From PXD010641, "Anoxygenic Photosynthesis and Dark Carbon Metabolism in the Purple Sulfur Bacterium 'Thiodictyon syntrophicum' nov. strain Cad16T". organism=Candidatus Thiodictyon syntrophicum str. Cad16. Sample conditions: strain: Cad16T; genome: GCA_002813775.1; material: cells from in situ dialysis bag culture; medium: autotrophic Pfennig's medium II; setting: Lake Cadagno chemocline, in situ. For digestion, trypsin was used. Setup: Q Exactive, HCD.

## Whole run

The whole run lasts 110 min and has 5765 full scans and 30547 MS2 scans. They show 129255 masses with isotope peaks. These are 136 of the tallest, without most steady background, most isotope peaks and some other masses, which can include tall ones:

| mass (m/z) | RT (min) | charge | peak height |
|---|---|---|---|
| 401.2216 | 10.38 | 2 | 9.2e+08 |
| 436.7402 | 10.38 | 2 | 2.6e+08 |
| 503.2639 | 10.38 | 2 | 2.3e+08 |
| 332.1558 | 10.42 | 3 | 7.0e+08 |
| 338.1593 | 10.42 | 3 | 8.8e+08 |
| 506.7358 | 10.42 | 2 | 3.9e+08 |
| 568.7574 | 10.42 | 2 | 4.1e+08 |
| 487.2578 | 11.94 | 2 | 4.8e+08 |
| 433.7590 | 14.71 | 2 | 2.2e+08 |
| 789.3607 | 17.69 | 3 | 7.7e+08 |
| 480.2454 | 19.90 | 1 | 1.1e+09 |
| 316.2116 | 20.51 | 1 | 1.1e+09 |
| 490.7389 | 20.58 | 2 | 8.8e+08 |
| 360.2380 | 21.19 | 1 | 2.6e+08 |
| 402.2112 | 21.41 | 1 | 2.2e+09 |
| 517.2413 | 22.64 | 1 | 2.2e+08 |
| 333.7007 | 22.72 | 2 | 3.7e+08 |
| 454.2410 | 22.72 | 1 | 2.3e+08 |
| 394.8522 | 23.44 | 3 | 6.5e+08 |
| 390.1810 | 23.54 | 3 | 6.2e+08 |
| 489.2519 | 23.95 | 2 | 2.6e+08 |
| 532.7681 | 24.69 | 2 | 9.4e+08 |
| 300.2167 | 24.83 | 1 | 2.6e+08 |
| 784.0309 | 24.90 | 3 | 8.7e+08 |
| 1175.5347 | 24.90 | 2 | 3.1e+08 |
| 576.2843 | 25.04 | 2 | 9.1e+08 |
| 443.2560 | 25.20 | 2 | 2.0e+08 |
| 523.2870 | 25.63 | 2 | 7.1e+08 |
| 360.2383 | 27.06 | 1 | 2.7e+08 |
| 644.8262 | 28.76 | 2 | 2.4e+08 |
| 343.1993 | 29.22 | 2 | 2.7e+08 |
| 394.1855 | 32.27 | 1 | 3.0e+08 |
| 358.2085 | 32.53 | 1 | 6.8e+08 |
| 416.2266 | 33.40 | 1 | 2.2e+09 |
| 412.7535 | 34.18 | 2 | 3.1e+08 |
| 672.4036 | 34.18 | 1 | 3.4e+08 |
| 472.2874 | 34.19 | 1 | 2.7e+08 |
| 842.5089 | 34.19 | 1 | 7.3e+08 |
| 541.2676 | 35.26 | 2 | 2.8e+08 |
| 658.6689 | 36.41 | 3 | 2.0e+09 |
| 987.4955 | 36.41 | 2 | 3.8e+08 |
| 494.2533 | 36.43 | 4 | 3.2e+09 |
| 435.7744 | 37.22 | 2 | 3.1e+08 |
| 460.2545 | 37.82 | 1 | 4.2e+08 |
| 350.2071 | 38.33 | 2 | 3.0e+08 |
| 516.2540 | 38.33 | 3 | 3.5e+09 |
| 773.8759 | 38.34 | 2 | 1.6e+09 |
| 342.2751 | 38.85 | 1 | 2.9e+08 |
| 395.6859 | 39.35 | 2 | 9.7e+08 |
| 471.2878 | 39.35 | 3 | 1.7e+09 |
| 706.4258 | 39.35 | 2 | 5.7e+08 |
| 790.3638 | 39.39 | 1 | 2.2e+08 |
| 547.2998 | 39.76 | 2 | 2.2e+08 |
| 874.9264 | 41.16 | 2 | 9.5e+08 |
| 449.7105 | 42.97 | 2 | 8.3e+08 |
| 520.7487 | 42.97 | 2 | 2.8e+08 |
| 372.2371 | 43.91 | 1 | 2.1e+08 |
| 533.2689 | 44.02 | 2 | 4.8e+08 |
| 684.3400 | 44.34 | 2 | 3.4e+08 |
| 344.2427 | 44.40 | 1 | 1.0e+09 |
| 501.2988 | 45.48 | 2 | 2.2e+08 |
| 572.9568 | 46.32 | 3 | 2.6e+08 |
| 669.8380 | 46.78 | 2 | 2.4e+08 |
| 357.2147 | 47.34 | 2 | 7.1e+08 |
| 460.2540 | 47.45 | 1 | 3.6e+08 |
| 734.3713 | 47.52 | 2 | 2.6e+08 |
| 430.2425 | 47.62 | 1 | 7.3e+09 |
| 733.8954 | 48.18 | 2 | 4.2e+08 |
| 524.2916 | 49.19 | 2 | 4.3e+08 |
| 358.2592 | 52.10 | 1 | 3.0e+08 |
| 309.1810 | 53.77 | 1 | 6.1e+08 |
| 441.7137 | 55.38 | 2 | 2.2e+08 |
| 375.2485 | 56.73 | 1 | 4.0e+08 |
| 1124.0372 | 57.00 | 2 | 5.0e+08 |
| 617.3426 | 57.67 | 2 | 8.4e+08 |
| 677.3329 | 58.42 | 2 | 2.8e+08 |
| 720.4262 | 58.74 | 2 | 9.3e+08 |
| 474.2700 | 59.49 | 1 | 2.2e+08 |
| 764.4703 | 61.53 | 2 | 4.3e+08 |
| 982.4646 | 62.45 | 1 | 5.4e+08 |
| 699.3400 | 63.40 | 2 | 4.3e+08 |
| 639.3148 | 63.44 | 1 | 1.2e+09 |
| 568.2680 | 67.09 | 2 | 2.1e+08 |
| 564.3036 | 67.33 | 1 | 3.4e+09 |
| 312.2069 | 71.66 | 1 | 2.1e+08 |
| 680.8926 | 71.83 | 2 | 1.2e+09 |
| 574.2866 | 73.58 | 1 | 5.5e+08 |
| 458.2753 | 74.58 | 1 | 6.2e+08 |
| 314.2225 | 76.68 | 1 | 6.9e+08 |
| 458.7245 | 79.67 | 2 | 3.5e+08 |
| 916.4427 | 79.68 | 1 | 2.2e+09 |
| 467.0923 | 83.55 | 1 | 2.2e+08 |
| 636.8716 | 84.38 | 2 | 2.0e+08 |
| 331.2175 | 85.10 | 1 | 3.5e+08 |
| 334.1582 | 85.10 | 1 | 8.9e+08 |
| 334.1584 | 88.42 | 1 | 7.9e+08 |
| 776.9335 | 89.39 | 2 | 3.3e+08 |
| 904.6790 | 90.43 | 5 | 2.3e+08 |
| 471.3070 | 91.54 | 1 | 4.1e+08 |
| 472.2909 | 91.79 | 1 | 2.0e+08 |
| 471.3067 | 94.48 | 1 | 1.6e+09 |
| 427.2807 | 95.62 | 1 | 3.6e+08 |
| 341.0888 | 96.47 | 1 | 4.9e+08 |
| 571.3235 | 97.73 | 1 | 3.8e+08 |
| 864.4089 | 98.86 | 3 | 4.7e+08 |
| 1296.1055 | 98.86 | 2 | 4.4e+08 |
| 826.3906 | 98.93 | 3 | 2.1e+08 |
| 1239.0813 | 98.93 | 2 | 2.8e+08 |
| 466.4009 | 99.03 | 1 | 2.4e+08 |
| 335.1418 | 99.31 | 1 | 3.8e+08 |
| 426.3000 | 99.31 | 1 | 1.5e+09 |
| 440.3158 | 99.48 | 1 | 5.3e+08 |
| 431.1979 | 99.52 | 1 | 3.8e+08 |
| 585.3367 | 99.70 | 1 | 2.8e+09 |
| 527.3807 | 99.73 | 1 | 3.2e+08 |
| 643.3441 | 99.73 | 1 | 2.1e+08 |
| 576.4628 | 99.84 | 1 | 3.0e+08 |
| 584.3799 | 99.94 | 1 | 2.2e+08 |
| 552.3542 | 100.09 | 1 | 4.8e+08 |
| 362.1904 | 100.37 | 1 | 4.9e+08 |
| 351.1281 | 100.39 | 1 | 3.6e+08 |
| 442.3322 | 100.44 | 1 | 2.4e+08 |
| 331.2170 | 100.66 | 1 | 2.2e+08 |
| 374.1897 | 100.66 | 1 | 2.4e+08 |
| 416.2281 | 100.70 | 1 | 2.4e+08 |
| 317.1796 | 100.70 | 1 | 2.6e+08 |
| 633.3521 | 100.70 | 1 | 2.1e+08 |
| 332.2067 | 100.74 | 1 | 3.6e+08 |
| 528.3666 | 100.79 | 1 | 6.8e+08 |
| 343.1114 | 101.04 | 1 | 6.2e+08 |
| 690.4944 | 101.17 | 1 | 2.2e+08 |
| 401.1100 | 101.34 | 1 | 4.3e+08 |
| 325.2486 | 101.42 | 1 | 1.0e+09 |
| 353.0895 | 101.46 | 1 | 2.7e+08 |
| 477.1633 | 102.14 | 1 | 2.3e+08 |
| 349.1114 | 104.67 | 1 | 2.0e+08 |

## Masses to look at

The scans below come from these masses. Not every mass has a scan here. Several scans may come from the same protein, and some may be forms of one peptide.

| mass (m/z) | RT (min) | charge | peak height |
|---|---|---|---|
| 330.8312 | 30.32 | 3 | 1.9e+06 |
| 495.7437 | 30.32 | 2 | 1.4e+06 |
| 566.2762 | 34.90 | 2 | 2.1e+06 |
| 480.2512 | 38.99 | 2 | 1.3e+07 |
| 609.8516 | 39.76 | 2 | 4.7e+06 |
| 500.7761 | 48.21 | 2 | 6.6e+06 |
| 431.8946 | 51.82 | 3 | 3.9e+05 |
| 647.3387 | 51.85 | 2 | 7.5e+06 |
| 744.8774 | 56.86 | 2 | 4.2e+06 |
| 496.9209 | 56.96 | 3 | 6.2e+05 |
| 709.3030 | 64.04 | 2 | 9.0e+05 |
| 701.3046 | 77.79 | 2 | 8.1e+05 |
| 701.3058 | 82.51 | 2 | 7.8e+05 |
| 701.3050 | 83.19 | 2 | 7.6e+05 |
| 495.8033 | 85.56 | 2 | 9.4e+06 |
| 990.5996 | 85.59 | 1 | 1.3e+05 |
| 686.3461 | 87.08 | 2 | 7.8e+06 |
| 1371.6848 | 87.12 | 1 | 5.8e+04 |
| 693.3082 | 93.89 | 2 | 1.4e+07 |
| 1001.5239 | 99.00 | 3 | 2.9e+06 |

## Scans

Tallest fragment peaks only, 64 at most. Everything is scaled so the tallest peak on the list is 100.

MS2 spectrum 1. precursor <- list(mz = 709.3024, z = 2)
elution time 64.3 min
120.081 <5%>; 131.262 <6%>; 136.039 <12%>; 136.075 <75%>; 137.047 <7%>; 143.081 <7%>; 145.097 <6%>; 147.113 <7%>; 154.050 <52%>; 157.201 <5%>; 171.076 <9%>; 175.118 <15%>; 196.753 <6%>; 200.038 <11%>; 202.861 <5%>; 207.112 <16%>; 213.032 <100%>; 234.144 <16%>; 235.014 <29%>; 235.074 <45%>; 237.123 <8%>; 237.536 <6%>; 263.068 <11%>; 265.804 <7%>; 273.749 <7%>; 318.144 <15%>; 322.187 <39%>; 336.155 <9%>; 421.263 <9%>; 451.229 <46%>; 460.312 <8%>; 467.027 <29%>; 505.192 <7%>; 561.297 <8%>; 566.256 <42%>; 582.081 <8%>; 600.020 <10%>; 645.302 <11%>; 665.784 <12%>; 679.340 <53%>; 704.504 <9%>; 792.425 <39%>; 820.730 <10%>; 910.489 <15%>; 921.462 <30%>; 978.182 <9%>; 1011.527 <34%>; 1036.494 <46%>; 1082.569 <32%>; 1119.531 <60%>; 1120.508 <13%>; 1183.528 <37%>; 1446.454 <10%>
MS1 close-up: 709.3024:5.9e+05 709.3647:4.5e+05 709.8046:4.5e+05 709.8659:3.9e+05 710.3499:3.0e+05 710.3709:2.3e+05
What each peak is: y1+ +R (175.12); y2+ +F (322.19); y3+ +E (451.23); y4+ +D (566.26); y5+ +I (679.34); y6+ +L (792.43); y7+ +E (921.46); y8+ +D (1036.49); y9+ +M(ox) (1183.53); y10++ +M(ox) (665.78); b2+ +SM(ox) (235.07); y9-CH4SO+ (1119.53); b2-CH4SO+ (171.08); int M(ox)DEL (505.19); F immonium (120.08)
Sequence: SM(ox)M(ox)DELIDEFR
How sure: 99%

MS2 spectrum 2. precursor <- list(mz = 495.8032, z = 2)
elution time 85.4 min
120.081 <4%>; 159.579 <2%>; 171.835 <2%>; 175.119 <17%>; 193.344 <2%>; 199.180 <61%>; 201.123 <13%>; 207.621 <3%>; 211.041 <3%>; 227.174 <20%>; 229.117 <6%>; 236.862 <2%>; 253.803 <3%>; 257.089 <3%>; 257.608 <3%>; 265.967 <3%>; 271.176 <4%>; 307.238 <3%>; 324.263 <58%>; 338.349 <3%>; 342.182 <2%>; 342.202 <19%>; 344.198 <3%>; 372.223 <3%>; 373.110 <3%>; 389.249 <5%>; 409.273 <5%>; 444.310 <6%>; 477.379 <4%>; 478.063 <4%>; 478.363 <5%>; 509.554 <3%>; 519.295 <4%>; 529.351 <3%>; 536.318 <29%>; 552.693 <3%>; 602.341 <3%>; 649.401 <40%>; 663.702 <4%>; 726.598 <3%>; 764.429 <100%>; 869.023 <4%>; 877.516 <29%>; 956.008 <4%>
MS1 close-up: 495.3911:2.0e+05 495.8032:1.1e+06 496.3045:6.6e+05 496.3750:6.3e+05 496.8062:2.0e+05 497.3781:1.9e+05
What each peak is: y1+ +R (175.12); y3+ +TL (389.25); y4+ +F (536.32); y5+ +L (649.40); y6+ +D (764.43); y7+ +L (877.52); b2+ +IL (227.17); b3+ +D (342.20); y2-NH3+ (271.18); y3-NH3+ (372.22); y4-NH3+ (519.30); a2+ (199.18); int LD-CO (201.12); int LD (229.12); F immonium (120.08)
Sequence: ILDLFTLR
How sure: 99%

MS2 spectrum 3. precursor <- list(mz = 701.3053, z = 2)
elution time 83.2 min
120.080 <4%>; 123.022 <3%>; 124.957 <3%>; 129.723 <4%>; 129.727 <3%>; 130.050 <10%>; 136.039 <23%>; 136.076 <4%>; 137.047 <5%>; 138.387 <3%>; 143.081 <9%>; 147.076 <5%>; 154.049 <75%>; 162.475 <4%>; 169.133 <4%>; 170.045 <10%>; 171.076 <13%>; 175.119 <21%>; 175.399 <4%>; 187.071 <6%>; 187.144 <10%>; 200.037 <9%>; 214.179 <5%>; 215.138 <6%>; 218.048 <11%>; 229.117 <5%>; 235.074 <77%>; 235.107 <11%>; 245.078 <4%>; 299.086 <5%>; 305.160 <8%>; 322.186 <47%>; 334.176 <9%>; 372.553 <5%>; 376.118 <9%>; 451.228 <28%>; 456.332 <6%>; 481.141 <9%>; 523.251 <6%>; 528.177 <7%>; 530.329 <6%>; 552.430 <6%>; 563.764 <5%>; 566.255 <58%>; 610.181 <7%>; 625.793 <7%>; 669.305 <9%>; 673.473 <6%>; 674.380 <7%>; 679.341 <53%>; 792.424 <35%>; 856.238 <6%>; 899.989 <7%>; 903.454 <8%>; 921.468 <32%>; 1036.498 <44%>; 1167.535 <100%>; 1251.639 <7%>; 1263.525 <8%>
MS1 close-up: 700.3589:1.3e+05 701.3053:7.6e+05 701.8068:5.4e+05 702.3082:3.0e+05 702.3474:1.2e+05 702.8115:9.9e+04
Against scan 1, the neutral mass is about 15.99 Da lighter. Recurring here: scan 1's y1+, y2+, y3+, y4+, y5+, y6+, y7+ and y8+. Moved by the same mass: that scan's y9+ to 1167.54.
What each peak is: y1+ +R (175.12); y2+ +F (322.19); y3+ +E (451.23); y4+ +D (566.26); y5+ +I (679.34); y6+ +L (792.42); y7+ +E (921.47); y8+ +D (1036.50); y9+ +M (1167.54); b2+ +SM(ox) (235.07); b4+ +MD (481.14); b5+ +E (610.18); y2-NH3+ (305.16); y7-H2O+ (903.45); b2-CH4SO+ (171.08); p-CH4SO++ (669.31); int ID (229.12); int DE (245.08); int MDE (376.12); F immonium (120.08)
Sequence: SM(ox)MDELIDEFR
How sure: 99%

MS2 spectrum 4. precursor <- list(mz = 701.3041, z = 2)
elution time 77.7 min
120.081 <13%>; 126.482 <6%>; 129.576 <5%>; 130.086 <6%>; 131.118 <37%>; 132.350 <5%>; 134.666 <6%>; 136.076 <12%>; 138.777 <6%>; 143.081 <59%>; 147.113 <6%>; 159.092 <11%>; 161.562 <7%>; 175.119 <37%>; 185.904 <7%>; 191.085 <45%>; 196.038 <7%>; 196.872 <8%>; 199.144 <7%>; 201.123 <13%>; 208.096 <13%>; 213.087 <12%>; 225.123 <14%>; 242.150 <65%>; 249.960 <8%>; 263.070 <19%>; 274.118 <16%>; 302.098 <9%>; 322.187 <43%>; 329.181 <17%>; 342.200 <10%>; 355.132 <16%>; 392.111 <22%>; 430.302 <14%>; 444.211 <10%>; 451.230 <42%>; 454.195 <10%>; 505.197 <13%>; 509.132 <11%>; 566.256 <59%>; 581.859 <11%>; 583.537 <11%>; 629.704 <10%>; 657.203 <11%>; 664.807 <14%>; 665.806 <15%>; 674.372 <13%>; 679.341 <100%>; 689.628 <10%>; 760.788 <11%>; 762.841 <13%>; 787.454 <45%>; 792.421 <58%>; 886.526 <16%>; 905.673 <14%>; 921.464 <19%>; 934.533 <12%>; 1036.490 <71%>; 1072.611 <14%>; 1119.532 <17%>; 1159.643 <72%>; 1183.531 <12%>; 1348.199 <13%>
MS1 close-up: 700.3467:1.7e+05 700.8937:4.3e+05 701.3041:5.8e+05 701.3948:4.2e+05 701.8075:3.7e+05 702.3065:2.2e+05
The same precursor as scan 3, but 5 min earlier. A modification may sit on another residue here, which would move the fragments between the two sites. Shared peaks include that scan's y1+, y2+, y3+, y4+, y5+, y6+, y7+ and y8+.
What each peak is: y1+ +R (175.12); y2+ +F (322.19); y3+ +E (451.23); y4+ +D (566.26); y5+ +I (679.34); y6+ +L (792.42); y7+ +E (921.46); y8+ +D (1036.49); y9+ +M(ox) (1183.53); y9-CH4SO+ (1119.53); a2+ (191.09); int LID (342.20); int M(ox)DE (392.11); int M(ox)DEL (505.20); F immonium (120.08)
Sequence: SMM(ox)DELIDEFR
How sure: 99%
Likely co-fragmented peptide: LQSWVLEDGIIK (2+), giving y1+ (147.11); b2+ (242.15); b3+ (329.18); y4+ (430.30); y6+ (674.37); y7+ (787.45); y8+ (886.53); y9+ (1072.61); y10+ (1159.64)

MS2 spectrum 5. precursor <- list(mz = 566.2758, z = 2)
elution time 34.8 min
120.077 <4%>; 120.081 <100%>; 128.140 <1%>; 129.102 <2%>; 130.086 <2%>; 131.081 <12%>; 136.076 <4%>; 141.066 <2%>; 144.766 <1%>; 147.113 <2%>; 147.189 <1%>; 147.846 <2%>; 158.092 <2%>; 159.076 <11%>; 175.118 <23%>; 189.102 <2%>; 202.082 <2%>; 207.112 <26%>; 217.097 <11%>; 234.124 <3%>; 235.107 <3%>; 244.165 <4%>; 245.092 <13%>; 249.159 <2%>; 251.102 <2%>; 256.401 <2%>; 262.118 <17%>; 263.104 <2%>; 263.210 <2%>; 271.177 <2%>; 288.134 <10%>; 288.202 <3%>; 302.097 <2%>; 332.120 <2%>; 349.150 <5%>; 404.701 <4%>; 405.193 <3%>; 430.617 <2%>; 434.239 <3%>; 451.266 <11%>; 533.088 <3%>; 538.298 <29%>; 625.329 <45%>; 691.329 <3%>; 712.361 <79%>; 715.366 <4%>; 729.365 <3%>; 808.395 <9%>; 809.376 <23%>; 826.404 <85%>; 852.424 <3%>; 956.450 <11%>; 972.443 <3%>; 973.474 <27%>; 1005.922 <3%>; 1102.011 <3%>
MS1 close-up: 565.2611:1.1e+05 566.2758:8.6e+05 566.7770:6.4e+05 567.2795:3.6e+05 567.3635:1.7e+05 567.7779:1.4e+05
What each peak is: y1+ +R (175.12); y2+ +I (288.20); y3+ +Y (451.27); y4+ +S (538.30); y5+ +S (625.33); y6+ +S (712.36); y7+ +N (826.40); y8+ +F (973.47); b2+ +AS (159.08); y1-NH3+ (158.09); y2-NH3+ (271.18); y3-NH3+ (434.24); y7-H2O+ (808.40); y7-NH3+ (809.38); y7-H2O++ (404.70); y7-NH3++ (405.19); y8-NH3+ (956.45); b2-H2O+ (141.07); b3-H2O+ (288.13); a2+ (131.08); int NS (202.08); int SF-CO (207.11); int SF-H2O (217.10); int FN-CO (234.12); int SF (235.11); int SY (251.10); int FN (262.12); int SFN (349.15); F immonium (120.08); Y immonium (136.08)
Sequence: ASFNSSSYIR
How sure: 99%

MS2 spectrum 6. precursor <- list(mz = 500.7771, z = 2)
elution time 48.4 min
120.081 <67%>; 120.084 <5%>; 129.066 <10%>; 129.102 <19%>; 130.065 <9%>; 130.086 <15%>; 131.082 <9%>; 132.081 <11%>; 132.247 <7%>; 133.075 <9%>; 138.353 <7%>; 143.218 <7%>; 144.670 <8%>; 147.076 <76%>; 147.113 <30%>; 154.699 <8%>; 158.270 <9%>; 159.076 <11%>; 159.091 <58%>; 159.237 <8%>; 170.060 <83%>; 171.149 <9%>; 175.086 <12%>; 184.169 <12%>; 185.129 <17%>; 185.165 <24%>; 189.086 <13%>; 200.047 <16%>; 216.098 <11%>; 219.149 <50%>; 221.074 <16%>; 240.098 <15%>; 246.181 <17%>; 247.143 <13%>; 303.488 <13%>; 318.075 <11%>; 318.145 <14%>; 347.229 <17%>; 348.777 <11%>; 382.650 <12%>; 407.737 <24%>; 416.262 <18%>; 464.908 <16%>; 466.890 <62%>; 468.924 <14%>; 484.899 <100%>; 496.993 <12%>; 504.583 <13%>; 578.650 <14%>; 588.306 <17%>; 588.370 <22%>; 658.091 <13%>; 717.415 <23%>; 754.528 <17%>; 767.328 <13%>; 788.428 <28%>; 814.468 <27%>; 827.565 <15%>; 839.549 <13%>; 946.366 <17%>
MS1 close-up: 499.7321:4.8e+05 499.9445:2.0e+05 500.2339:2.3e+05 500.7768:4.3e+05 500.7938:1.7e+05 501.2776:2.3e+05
What each peak is: y1+ +K (147.11); y2+ +V (246.18); y6+ (588.37); y7+ +E (717.42); y8+ +P (814.47); y8++ (407.74); y1-H2O+ (129.10); y1-NH3+ (130.09); W immonium (159.09)
Sequence: WPEATGIVK
How sure: 90%

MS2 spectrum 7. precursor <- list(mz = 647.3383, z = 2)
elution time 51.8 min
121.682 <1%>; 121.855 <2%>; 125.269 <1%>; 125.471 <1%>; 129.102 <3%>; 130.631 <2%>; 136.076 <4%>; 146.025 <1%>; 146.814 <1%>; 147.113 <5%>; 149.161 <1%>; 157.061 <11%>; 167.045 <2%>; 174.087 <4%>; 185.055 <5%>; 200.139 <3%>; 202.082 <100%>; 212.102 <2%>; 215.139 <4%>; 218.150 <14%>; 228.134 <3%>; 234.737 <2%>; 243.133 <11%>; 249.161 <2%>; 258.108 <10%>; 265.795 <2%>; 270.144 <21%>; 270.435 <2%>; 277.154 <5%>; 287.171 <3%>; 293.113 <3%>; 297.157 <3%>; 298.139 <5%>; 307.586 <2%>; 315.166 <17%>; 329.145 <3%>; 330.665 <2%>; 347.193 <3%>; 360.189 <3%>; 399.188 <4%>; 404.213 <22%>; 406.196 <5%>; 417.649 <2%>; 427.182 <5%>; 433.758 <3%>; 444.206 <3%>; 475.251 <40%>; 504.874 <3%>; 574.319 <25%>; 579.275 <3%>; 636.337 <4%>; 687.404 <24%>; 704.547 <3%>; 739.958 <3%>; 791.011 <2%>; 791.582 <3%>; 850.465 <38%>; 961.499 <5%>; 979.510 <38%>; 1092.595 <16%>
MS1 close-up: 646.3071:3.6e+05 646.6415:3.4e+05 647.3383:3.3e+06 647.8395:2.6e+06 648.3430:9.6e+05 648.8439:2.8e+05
What each peak is: y1+ +K (147.11); y2+ +A (218.15); y3+ +E (347.19); y4+ +G (404.21); y5+ +A (475.25); y6+ +V (574.32); y7+ +L (687.40); y8+ +Y (850.47); y9+ +E (979.51); y10+ +I (1092.60); b2+ +SN (202.08); b3+ +I (315.17); b4+ +E (444.21); y1-H2O+ (129.10); y2-H2O+ (200.14); y9-H2O+ (961.50); b2-NH3+ (185.06); b3-H2O+ (297.16); b3-NH3+ (298.14); b4-NH3+ (427.18); a2+ (174.09); a3+ (287.17); int IE-CO (215.14); int NI (228.13); int IE (243.13); int YL-CO (249.16); int AGE (258.11); int YL (277.15); int EY (293.11); int AGEA (329.15); int IEY (406.20); Y immonium (136.08)
Sequence: SNIEYLVAGEAK
How sure: 99%

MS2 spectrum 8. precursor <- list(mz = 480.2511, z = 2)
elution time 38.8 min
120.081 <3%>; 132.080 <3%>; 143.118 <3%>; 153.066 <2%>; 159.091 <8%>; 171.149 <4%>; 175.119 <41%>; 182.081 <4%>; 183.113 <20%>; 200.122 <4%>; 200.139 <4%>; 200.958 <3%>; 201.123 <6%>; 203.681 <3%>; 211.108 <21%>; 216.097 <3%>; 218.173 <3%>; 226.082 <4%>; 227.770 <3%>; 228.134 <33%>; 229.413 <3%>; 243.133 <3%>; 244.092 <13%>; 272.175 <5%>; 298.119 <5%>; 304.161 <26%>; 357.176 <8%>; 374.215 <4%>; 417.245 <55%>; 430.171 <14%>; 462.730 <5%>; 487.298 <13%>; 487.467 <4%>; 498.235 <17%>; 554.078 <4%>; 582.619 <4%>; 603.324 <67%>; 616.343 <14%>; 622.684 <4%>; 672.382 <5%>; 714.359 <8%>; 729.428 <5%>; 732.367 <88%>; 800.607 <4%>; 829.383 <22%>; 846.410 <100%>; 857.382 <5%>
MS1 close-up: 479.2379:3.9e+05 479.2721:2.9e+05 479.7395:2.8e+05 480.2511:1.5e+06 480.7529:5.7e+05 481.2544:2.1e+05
What each peak is: y1+ +R (175.12); y2+ +E (304.16); y3+ +I (417.25); y4+ +W (603.32); y5+ +E (732.37); y6+ +N (846.41); b2+ +IN (228.13); b3+ +E (357.18); y5-H2O+ (714.36); y6-NH3+ (829.38); b2-NH3+ (211.11); a2+ (200.14); int NE-CO (216.10); int NE-H2O (226.08); int IE (243.13); int NE (244.09); int NEW (430.17); W immonium (159.09)
Sequence: INEWIER
How sure: 99%

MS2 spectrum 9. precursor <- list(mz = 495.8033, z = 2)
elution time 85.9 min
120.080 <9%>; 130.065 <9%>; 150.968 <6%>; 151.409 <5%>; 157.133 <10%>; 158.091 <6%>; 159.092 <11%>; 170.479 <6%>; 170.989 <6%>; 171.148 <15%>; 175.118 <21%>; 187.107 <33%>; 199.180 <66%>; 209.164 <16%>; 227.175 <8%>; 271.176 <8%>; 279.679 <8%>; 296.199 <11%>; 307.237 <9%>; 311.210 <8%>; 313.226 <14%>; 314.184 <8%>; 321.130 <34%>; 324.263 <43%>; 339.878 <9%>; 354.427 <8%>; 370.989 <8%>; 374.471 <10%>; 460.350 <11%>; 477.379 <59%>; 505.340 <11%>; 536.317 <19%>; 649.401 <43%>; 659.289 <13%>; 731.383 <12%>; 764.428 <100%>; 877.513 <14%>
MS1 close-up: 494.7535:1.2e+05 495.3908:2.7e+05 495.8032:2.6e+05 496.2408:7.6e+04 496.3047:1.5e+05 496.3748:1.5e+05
The same precursor as scan 2. Recurring here: that scan's b2+, y1+, y4+, y5+, y6+ and y7+.
What each peak is: y1+ +R (175.12); y4+ +FTL (536.32); y5+ +L (649.40); y6+ +D (764.43); y7+ +L (877.51); b2+ +IL (227.18); y1-NH3+ (158.09); y2-NH3+ (271.18); b2-H2O+ (209.16); a2+ (199.18); F immonium (120.08)
Sequence: ILDLFTLR
How sure: 99%

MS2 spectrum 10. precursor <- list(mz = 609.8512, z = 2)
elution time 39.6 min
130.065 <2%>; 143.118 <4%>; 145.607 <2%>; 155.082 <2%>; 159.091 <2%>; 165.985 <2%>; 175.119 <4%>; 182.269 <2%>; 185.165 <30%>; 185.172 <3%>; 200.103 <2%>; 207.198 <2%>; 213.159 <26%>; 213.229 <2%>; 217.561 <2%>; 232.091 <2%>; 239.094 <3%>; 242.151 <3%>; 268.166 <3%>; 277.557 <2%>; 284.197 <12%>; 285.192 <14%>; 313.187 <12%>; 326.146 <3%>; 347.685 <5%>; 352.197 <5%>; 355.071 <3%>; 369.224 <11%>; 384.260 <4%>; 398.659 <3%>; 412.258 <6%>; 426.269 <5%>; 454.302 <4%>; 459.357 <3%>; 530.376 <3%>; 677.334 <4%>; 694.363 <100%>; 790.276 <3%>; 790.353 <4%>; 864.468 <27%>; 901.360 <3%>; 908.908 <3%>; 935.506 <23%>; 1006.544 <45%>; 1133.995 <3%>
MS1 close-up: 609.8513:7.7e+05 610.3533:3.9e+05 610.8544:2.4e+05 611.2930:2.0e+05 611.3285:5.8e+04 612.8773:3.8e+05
What each peak is: y1+ +R (175.12); y3+ +PP (369.22); y6+ +PNN (694.36); y6++ (347.69); y8+ +GI (864.47); y9+ +A (935.51); y10+ +A (1006.54); b2+ +LV (213.16); b3+ +A (284.20); b5+ +AG (412.26); y3-NH3+ (352.20); y6-NH3+ (677.33); a2+ (185.17); a5+ (384.26); int AAG (200.10); int VAA (242.15); int GIP (268.17); int AAGI (313.19); int PNN (326.15)
Sequence: LVAAGIPNNPPR
How sure: 99%

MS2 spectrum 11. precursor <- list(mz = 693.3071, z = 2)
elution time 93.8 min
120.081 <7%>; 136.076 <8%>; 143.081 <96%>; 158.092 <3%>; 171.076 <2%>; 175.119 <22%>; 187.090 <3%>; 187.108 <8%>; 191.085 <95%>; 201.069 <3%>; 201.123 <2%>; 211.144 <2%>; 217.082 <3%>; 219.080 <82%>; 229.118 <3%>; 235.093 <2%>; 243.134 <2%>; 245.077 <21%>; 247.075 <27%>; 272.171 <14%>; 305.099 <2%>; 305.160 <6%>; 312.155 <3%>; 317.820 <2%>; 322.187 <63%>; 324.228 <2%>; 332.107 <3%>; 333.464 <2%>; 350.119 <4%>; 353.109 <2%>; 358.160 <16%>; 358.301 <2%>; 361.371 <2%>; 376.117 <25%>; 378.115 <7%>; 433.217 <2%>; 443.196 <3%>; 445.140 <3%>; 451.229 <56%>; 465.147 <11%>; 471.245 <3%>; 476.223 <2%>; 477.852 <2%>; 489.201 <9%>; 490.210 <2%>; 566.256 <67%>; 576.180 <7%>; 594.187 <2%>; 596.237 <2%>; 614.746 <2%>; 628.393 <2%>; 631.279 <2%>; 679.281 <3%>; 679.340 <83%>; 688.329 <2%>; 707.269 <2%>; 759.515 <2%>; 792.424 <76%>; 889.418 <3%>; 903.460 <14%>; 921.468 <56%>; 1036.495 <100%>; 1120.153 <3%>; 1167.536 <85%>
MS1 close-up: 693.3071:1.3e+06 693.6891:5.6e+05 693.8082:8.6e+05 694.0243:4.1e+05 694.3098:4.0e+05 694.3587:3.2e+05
Relative to scan 4, this peptide measures about 15.99 Da lighter. The peaks in common include scan 4's y1+, y2+, y3+, y4+, y5+, y6+, y7+ and y8+. Shifted by that mass: that scan's y9+ to 1167.54.
What each peak is: y1+ +R (175.12); y2+ +F (322.19); y3+ +E (451.23); y4+ +D (566.26); y5+ +I (679.34); y6+ +L (792.42); y7+ +E (921.47); y8+ +D (1036.50); y9+ +M (1167.54); b2+ +SM (219.08); b3+ +M (350.12); b4+ +D (465.15); b5+ +E (594.19); b6+ +L (707.27); y1-NH3+ (158.09); y2-NH3+ (305.16); y3-H2O+ (433.22); y7-H2O+ (903.46); b2-H2O+ (201.07); b3-H2O+ (332.11); b5-H2O+ (576.18); a2+ (191.09); a6+ (679.28); int ID-CO (201.12); int DE-CO (217.08); int ID (229.12); int EL (243.13); int DE (245.08); int MD (247.08); int DEL (358.16); int MDE (376.12); int MMD (378.12); int DELI (471.25); int MDEL (489.20); F immonium (120.08)
Sequence: SMMDELIDEFR
How sure: 99%

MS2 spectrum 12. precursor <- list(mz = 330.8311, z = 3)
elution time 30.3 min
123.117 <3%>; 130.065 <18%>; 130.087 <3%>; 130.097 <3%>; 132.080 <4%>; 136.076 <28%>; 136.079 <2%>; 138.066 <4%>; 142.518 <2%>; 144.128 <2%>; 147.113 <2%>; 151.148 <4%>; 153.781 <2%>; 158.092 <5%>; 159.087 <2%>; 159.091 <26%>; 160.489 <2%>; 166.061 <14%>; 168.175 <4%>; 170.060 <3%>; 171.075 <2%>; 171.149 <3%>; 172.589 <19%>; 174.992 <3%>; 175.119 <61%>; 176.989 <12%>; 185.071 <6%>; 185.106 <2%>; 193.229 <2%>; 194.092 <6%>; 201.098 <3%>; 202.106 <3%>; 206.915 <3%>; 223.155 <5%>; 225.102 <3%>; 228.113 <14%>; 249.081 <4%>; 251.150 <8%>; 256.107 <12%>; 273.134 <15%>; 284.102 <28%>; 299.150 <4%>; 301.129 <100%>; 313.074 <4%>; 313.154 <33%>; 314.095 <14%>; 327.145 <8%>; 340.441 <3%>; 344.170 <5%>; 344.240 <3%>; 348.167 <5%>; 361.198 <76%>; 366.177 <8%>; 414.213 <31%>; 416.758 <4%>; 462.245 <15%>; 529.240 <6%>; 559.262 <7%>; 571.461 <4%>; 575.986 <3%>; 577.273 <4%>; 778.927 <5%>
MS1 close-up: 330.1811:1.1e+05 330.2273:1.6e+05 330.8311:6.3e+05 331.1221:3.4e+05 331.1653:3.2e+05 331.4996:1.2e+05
What each peak is: y1+ +R (175.12); y2+ +W (361.20); y3+ +T (462.25); y4+ +D (577.27); b2+ +YH (301.13); b3+ +I (414.21); b4+ +D (529.24); y1-NH3+ (158.09); y2-NH3+ (344.17); y2-NH3++ (172.59); y4-H2O+ (559.26); a2+ (273.13); int HI-CO (223.16); int HI (251.15); int HID (366.18); Y immonium (136.08); W immonium (159.09)
Sequence: YHIDTWR
How sure: 99%

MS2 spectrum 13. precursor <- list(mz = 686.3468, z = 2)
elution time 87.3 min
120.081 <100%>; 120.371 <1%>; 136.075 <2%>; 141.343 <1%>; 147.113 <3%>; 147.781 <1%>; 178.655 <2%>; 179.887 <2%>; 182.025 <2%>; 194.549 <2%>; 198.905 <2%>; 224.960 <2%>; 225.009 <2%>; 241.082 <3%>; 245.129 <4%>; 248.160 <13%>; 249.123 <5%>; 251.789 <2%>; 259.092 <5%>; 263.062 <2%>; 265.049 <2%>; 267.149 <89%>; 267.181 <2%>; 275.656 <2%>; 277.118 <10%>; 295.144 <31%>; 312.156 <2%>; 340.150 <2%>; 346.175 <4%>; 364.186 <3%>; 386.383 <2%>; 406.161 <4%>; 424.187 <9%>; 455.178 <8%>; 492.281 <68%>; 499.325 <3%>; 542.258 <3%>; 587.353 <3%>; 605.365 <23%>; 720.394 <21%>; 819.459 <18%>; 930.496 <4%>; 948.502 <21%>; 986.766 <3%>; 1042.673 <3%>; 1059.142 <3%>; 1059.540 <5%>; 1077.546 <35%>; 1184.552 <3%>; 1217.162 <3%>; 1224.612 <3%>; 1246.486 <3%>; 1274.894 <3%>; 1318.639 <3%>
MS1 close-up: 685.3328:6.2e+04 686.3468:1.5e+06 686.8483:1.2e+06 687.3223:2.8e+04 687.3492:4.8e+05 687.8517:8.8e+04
What each peak is: y1+ +K (147.11); y2+ +T (248.16); y4+ +PF (492.28); y5+ +L (605.37); y6+ +D (720.39); y7+ +V (819.46); y8+ +E (948.50); y9+ +E (1077.55); y10+ +F (1224.61); b2+ +FF (295.14); b3+ +E (424.19); y5-H2O+ (587.35); y8-H2O+ (930.50); y9-H2O+ (1059.54); a2+ (267.15); int EE-H2O (241.08); int PF (245.13); int FT (249.12); int EE (259.09); int FE (277.12); int PFT (346.18); int FEE (406.16); F immonium (120.08)
Sequence: FFEEVDLPFTK
How sure: 99%

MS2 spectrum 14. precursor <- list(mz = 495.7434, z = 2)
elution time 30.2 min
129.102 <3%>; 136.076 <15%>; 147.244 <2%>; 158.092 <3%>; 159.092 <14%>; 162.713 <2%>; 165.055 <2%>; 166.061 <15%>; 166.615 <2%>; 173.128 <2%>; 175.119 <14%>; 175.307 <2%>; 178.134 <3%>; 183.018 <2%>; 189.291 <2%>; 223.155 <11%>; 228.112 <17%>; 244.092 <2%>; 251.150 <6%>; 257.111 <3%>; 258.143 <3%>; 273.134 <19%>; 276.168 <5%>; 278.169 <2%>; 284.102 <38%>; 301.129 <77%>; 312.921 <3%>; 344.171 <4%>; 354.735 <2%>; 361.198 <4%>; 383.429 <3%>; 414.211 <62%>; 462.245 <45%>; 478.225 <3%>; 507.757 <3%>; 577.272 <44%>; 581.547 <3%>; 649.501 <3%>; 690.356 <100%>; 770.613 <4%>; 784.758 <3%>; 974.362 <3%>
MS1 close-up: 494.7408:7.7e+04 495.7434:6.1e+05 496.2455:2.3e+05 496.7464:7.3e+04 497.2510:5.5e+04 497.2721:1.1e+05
Same neutral mass as scan 12, in a different charge state and at about the same time. Shared peaks include that scan's b2+, b3+, y1+, y2+, y3+ and y4+.
What each peak is: y1+ +R (175.12); y2+ +W (361.20); y3+ +T (462.25); y4+ +D (577.27); y5+ +I (690.36); b2+ +YH (301.13); b3+ +I (414.21); y1-NH3+ (158.09); y2-NH3+ (344.17); a2+ (273.13); int HI-CO (223.16); int HI (251.15); Y immonium (136.08); W immonium (159.09)
Sequence: YHIDTWR
How sure: 99%

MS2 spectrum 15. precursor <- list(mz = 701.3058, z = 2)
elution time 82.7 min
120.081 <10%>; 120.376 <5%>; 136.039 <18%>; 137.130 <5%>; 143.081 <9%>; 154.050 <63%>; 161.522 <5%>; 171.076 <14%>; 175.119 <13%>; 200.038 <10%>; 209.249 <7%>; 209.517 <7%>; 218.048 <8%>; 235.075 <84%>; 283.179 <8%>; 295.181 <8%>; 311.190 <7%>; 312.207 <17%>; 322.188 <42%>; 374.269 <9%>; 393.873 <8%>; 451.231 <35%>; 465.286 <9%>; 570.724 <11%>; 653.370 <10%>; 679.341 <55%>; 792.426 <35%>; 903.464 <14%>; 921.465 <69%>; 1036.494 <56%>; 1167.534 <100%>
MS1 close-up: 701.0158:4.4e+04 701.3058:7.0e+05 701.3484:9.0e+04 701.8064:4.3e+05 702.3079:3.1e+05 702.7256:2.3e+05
Same precursor as scan 3. The peaks in common include scan 3's y1+, y2+, y3+, y5+, y6+, y7+, y8+ and y9+.
What each peak is: y1+ +R (175.12); y2+ +F (322.19); y3+ +E (451.23); y5+ +ID (679.34); y6+ +L (792.43); y7+ +E (921.47); y8+ +D (1036.49); y9+ +M (1167.53); b2+ +SM(ox) (235.08); y7-H2O+ (903.46); b2-CH4SO+ (171.08); F immonium (120.08)
Sequence: SM(ox)MDELIDEFR
How sure: 99%

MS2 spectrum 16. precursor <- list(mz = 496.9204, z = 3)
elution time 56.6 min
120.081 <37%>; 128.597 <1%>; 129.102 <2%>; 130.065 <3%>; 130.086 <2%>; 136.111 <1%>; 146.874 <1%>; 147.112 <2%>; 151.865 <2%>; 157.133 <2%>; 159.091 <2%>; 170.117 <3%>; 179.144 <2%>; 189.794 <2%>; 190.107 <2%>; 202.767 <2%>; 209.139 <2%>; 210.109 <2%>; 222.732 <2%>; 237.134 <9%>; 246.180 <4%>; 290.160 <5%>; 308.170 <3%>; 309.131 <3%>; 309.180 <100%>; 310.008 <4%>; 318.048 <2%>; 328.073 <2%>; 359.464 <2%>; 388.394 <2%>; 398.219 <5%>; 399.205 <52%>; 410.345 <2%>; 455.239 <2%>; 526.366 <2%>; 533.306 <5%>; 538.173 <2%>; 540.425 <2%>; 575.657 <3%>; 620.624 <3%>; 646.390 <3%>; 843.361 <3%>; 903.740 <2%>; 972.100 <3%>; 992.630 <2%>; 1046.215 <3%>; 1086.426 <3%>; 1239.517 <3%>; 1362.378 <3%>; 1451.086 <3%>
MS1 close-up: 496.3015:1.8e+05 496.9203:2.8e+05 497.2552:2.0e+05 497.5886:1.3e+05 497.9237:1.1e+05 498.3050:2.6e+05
What each peak is: y1+ +K (147.11); y2+ +V (246.18); y4+ +WT (533.31); y5+ +I (646.39); b2+ +HV (237.13); b3+ +A (308.17); b4+ +F (455.24); b8+ (843.36); y1-H2O+ (129.10); y1-NH3+ (130.09); b3-H2O+ (290.16); a2+ (209.14); F immonium (120.08); W immonium (159.09)
Sequence: HVAFSGDEIWTVK
How sure: 99%

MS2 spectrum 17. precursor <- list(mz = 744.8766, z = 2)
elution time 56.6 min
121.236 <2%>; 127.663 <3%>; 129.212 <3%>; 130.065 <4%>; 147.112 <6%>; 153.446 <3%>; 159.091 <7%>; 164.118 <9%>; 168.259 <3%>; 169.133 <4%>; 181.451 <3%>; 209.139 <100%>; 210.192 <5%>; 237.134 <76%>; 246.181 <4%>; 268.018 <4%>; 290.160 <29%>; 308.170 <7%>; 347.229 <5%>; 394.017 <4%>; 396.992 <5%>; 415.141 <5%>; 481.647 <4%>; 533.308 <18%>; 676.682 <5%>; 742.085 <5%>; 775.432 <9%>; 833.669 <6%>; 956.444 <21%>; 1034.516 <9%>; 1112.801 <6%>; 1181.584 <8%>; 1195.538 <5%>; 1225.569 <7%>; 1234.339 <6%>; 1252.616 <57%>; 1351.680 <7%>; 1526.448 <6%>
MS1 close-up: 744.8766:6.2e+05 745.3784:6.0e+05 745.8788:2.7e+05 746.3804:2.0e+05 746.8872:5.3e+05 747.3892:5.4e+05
Same neutral mass as scan 16, in a different charge state and at about the same time. Recurring here: scan 16's b2+, b3+, y1+, y2+ and y4+.
What each peak is: y1+ +K (147.11); y2+ +V (246.18); y3+ +T (347.23); y4+ +W (533.31); y6+ +EI (775.43); y9+ +SGD (1034.52); y10+ +F (1181.58); y11+ +A (1252.62); y12+ +V (1351.68); b2+ +HV (237.13); b3+ +A (308.17); b9+ (956.44); b3-H2O+ (290.16); b11-H2O+ (1225.57); a2+ (209.14); W immonium (159.09)
Sequence: HVAFSGDEIWTVK
How sure: 99%

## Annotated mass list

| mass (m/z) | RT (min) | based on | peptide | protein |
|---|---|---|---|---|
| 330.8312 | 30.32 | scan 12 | YHIDTWR | Dissimilatory-type sulfite reductase subunit beta (A0A2K8UED0) |
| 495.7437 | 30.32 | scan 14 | YHIDTWR | Dissimilatory-type sulfite reductase subunit beta (A0A2K8UED0) |
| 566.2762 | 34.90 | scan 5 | ASFNSSSYIR | Dissimilatory-type sulfite reductase subunit beta (A0A2K8UED0) |
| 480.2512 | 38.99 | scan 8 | INEWIER | Dissimilatory-type sulfite reductase subunit beta (A0A2K8UED0) |
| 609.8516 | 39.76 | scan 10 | LVAAGIPNNPPR | Dissimilatory-type sulfite reductase subunit beta (A0A2K8UED0) |
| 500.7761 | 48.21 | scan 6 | WPEATGIVK | Dissimilatory-type sulfite reductase subunit beta (A0A2K8UED0) |
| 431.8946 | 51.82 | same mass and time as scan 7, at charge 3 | SNIEYLVAGEAK | Dissimilatory-type sulfite reductase subunit beta (A0A2K8UED0) |
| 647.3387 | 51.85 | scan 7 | SNIEYLVAGEAK | Dissimilatory-type sulfite reductase subunit beta (A0A2K8UED0) |
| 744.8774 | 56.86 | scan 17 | HVAFSGDEIWTVK | Dissimilatory-type sulfite reductase subunit beta (A0A2K8UED0) |
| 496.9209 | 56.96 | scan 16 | HVAFSGDEIWTVK | Dissimilatory-type sulfite reductase subunit beta (A0A2K8UED0) |
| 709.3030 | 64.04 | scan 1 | SM(ox)M(ox)DELIDEFR | Dissimilatory-type sulfite reductase subunit beta (A0A2K8UED0) |
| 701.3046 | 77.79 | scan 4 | SMM(ox)DELIDEFR | Dissimilatory-type sulfite reductase subunit beta (A0A2K8UED0) |
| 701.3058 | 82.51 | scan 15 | SM(ox)MDELIDEFR | Dissimilatory-type sulfite reductase subunit beta (A0A2K8UED0) |
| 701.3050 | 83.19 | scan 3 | SM(ox)MDELIDEFR | Dissimilatory-type sulfite reductase subunit beta (A0A2K8UED0) |
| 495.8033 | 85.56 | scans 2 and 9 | ILDLFTLR | Dissimilatory-type sulfite reductase subunit beta (A0A2K8UED0) |
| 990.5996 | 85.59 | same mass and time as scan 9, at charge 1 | ILDLFTLR | Dissimilatory-type sulfite reductase subunit beta (A0A2K8UED0) |
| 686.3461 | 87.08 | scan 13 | FFEEVDLPFTK | Dissimilatory-type sulfite reductase subunit beta (A0A2K8UED0) |
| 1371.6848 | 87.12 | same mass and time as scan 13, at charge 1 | FFEEVDLPFTK | Dissimilatory-type sulfite reductase subunit beta (A0A2K8UED0) |
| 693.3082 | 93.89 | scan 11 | SMMDELIDEFR | Dissimilatory-type sulfite reductase subunit beta (A0A2K8UED0) |
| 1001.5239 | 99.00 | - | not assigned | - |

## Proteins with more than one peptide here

- Scans 1, 2, 3, 4, 5, 6, 7, 8, 9, 10, 11, 12, 13, 14, 15, 16 and 17: 10 peptides of Dissimilatory-type sulfite reductase subunit beta (THSYN_22540, A0A2K8UED0, Candidatus Thiodictyon). These scans cover residues 43-55, 61-68, 88-99, 146-156, 277-297, 313-319, 325-342 and 346-355 of its 356 residues.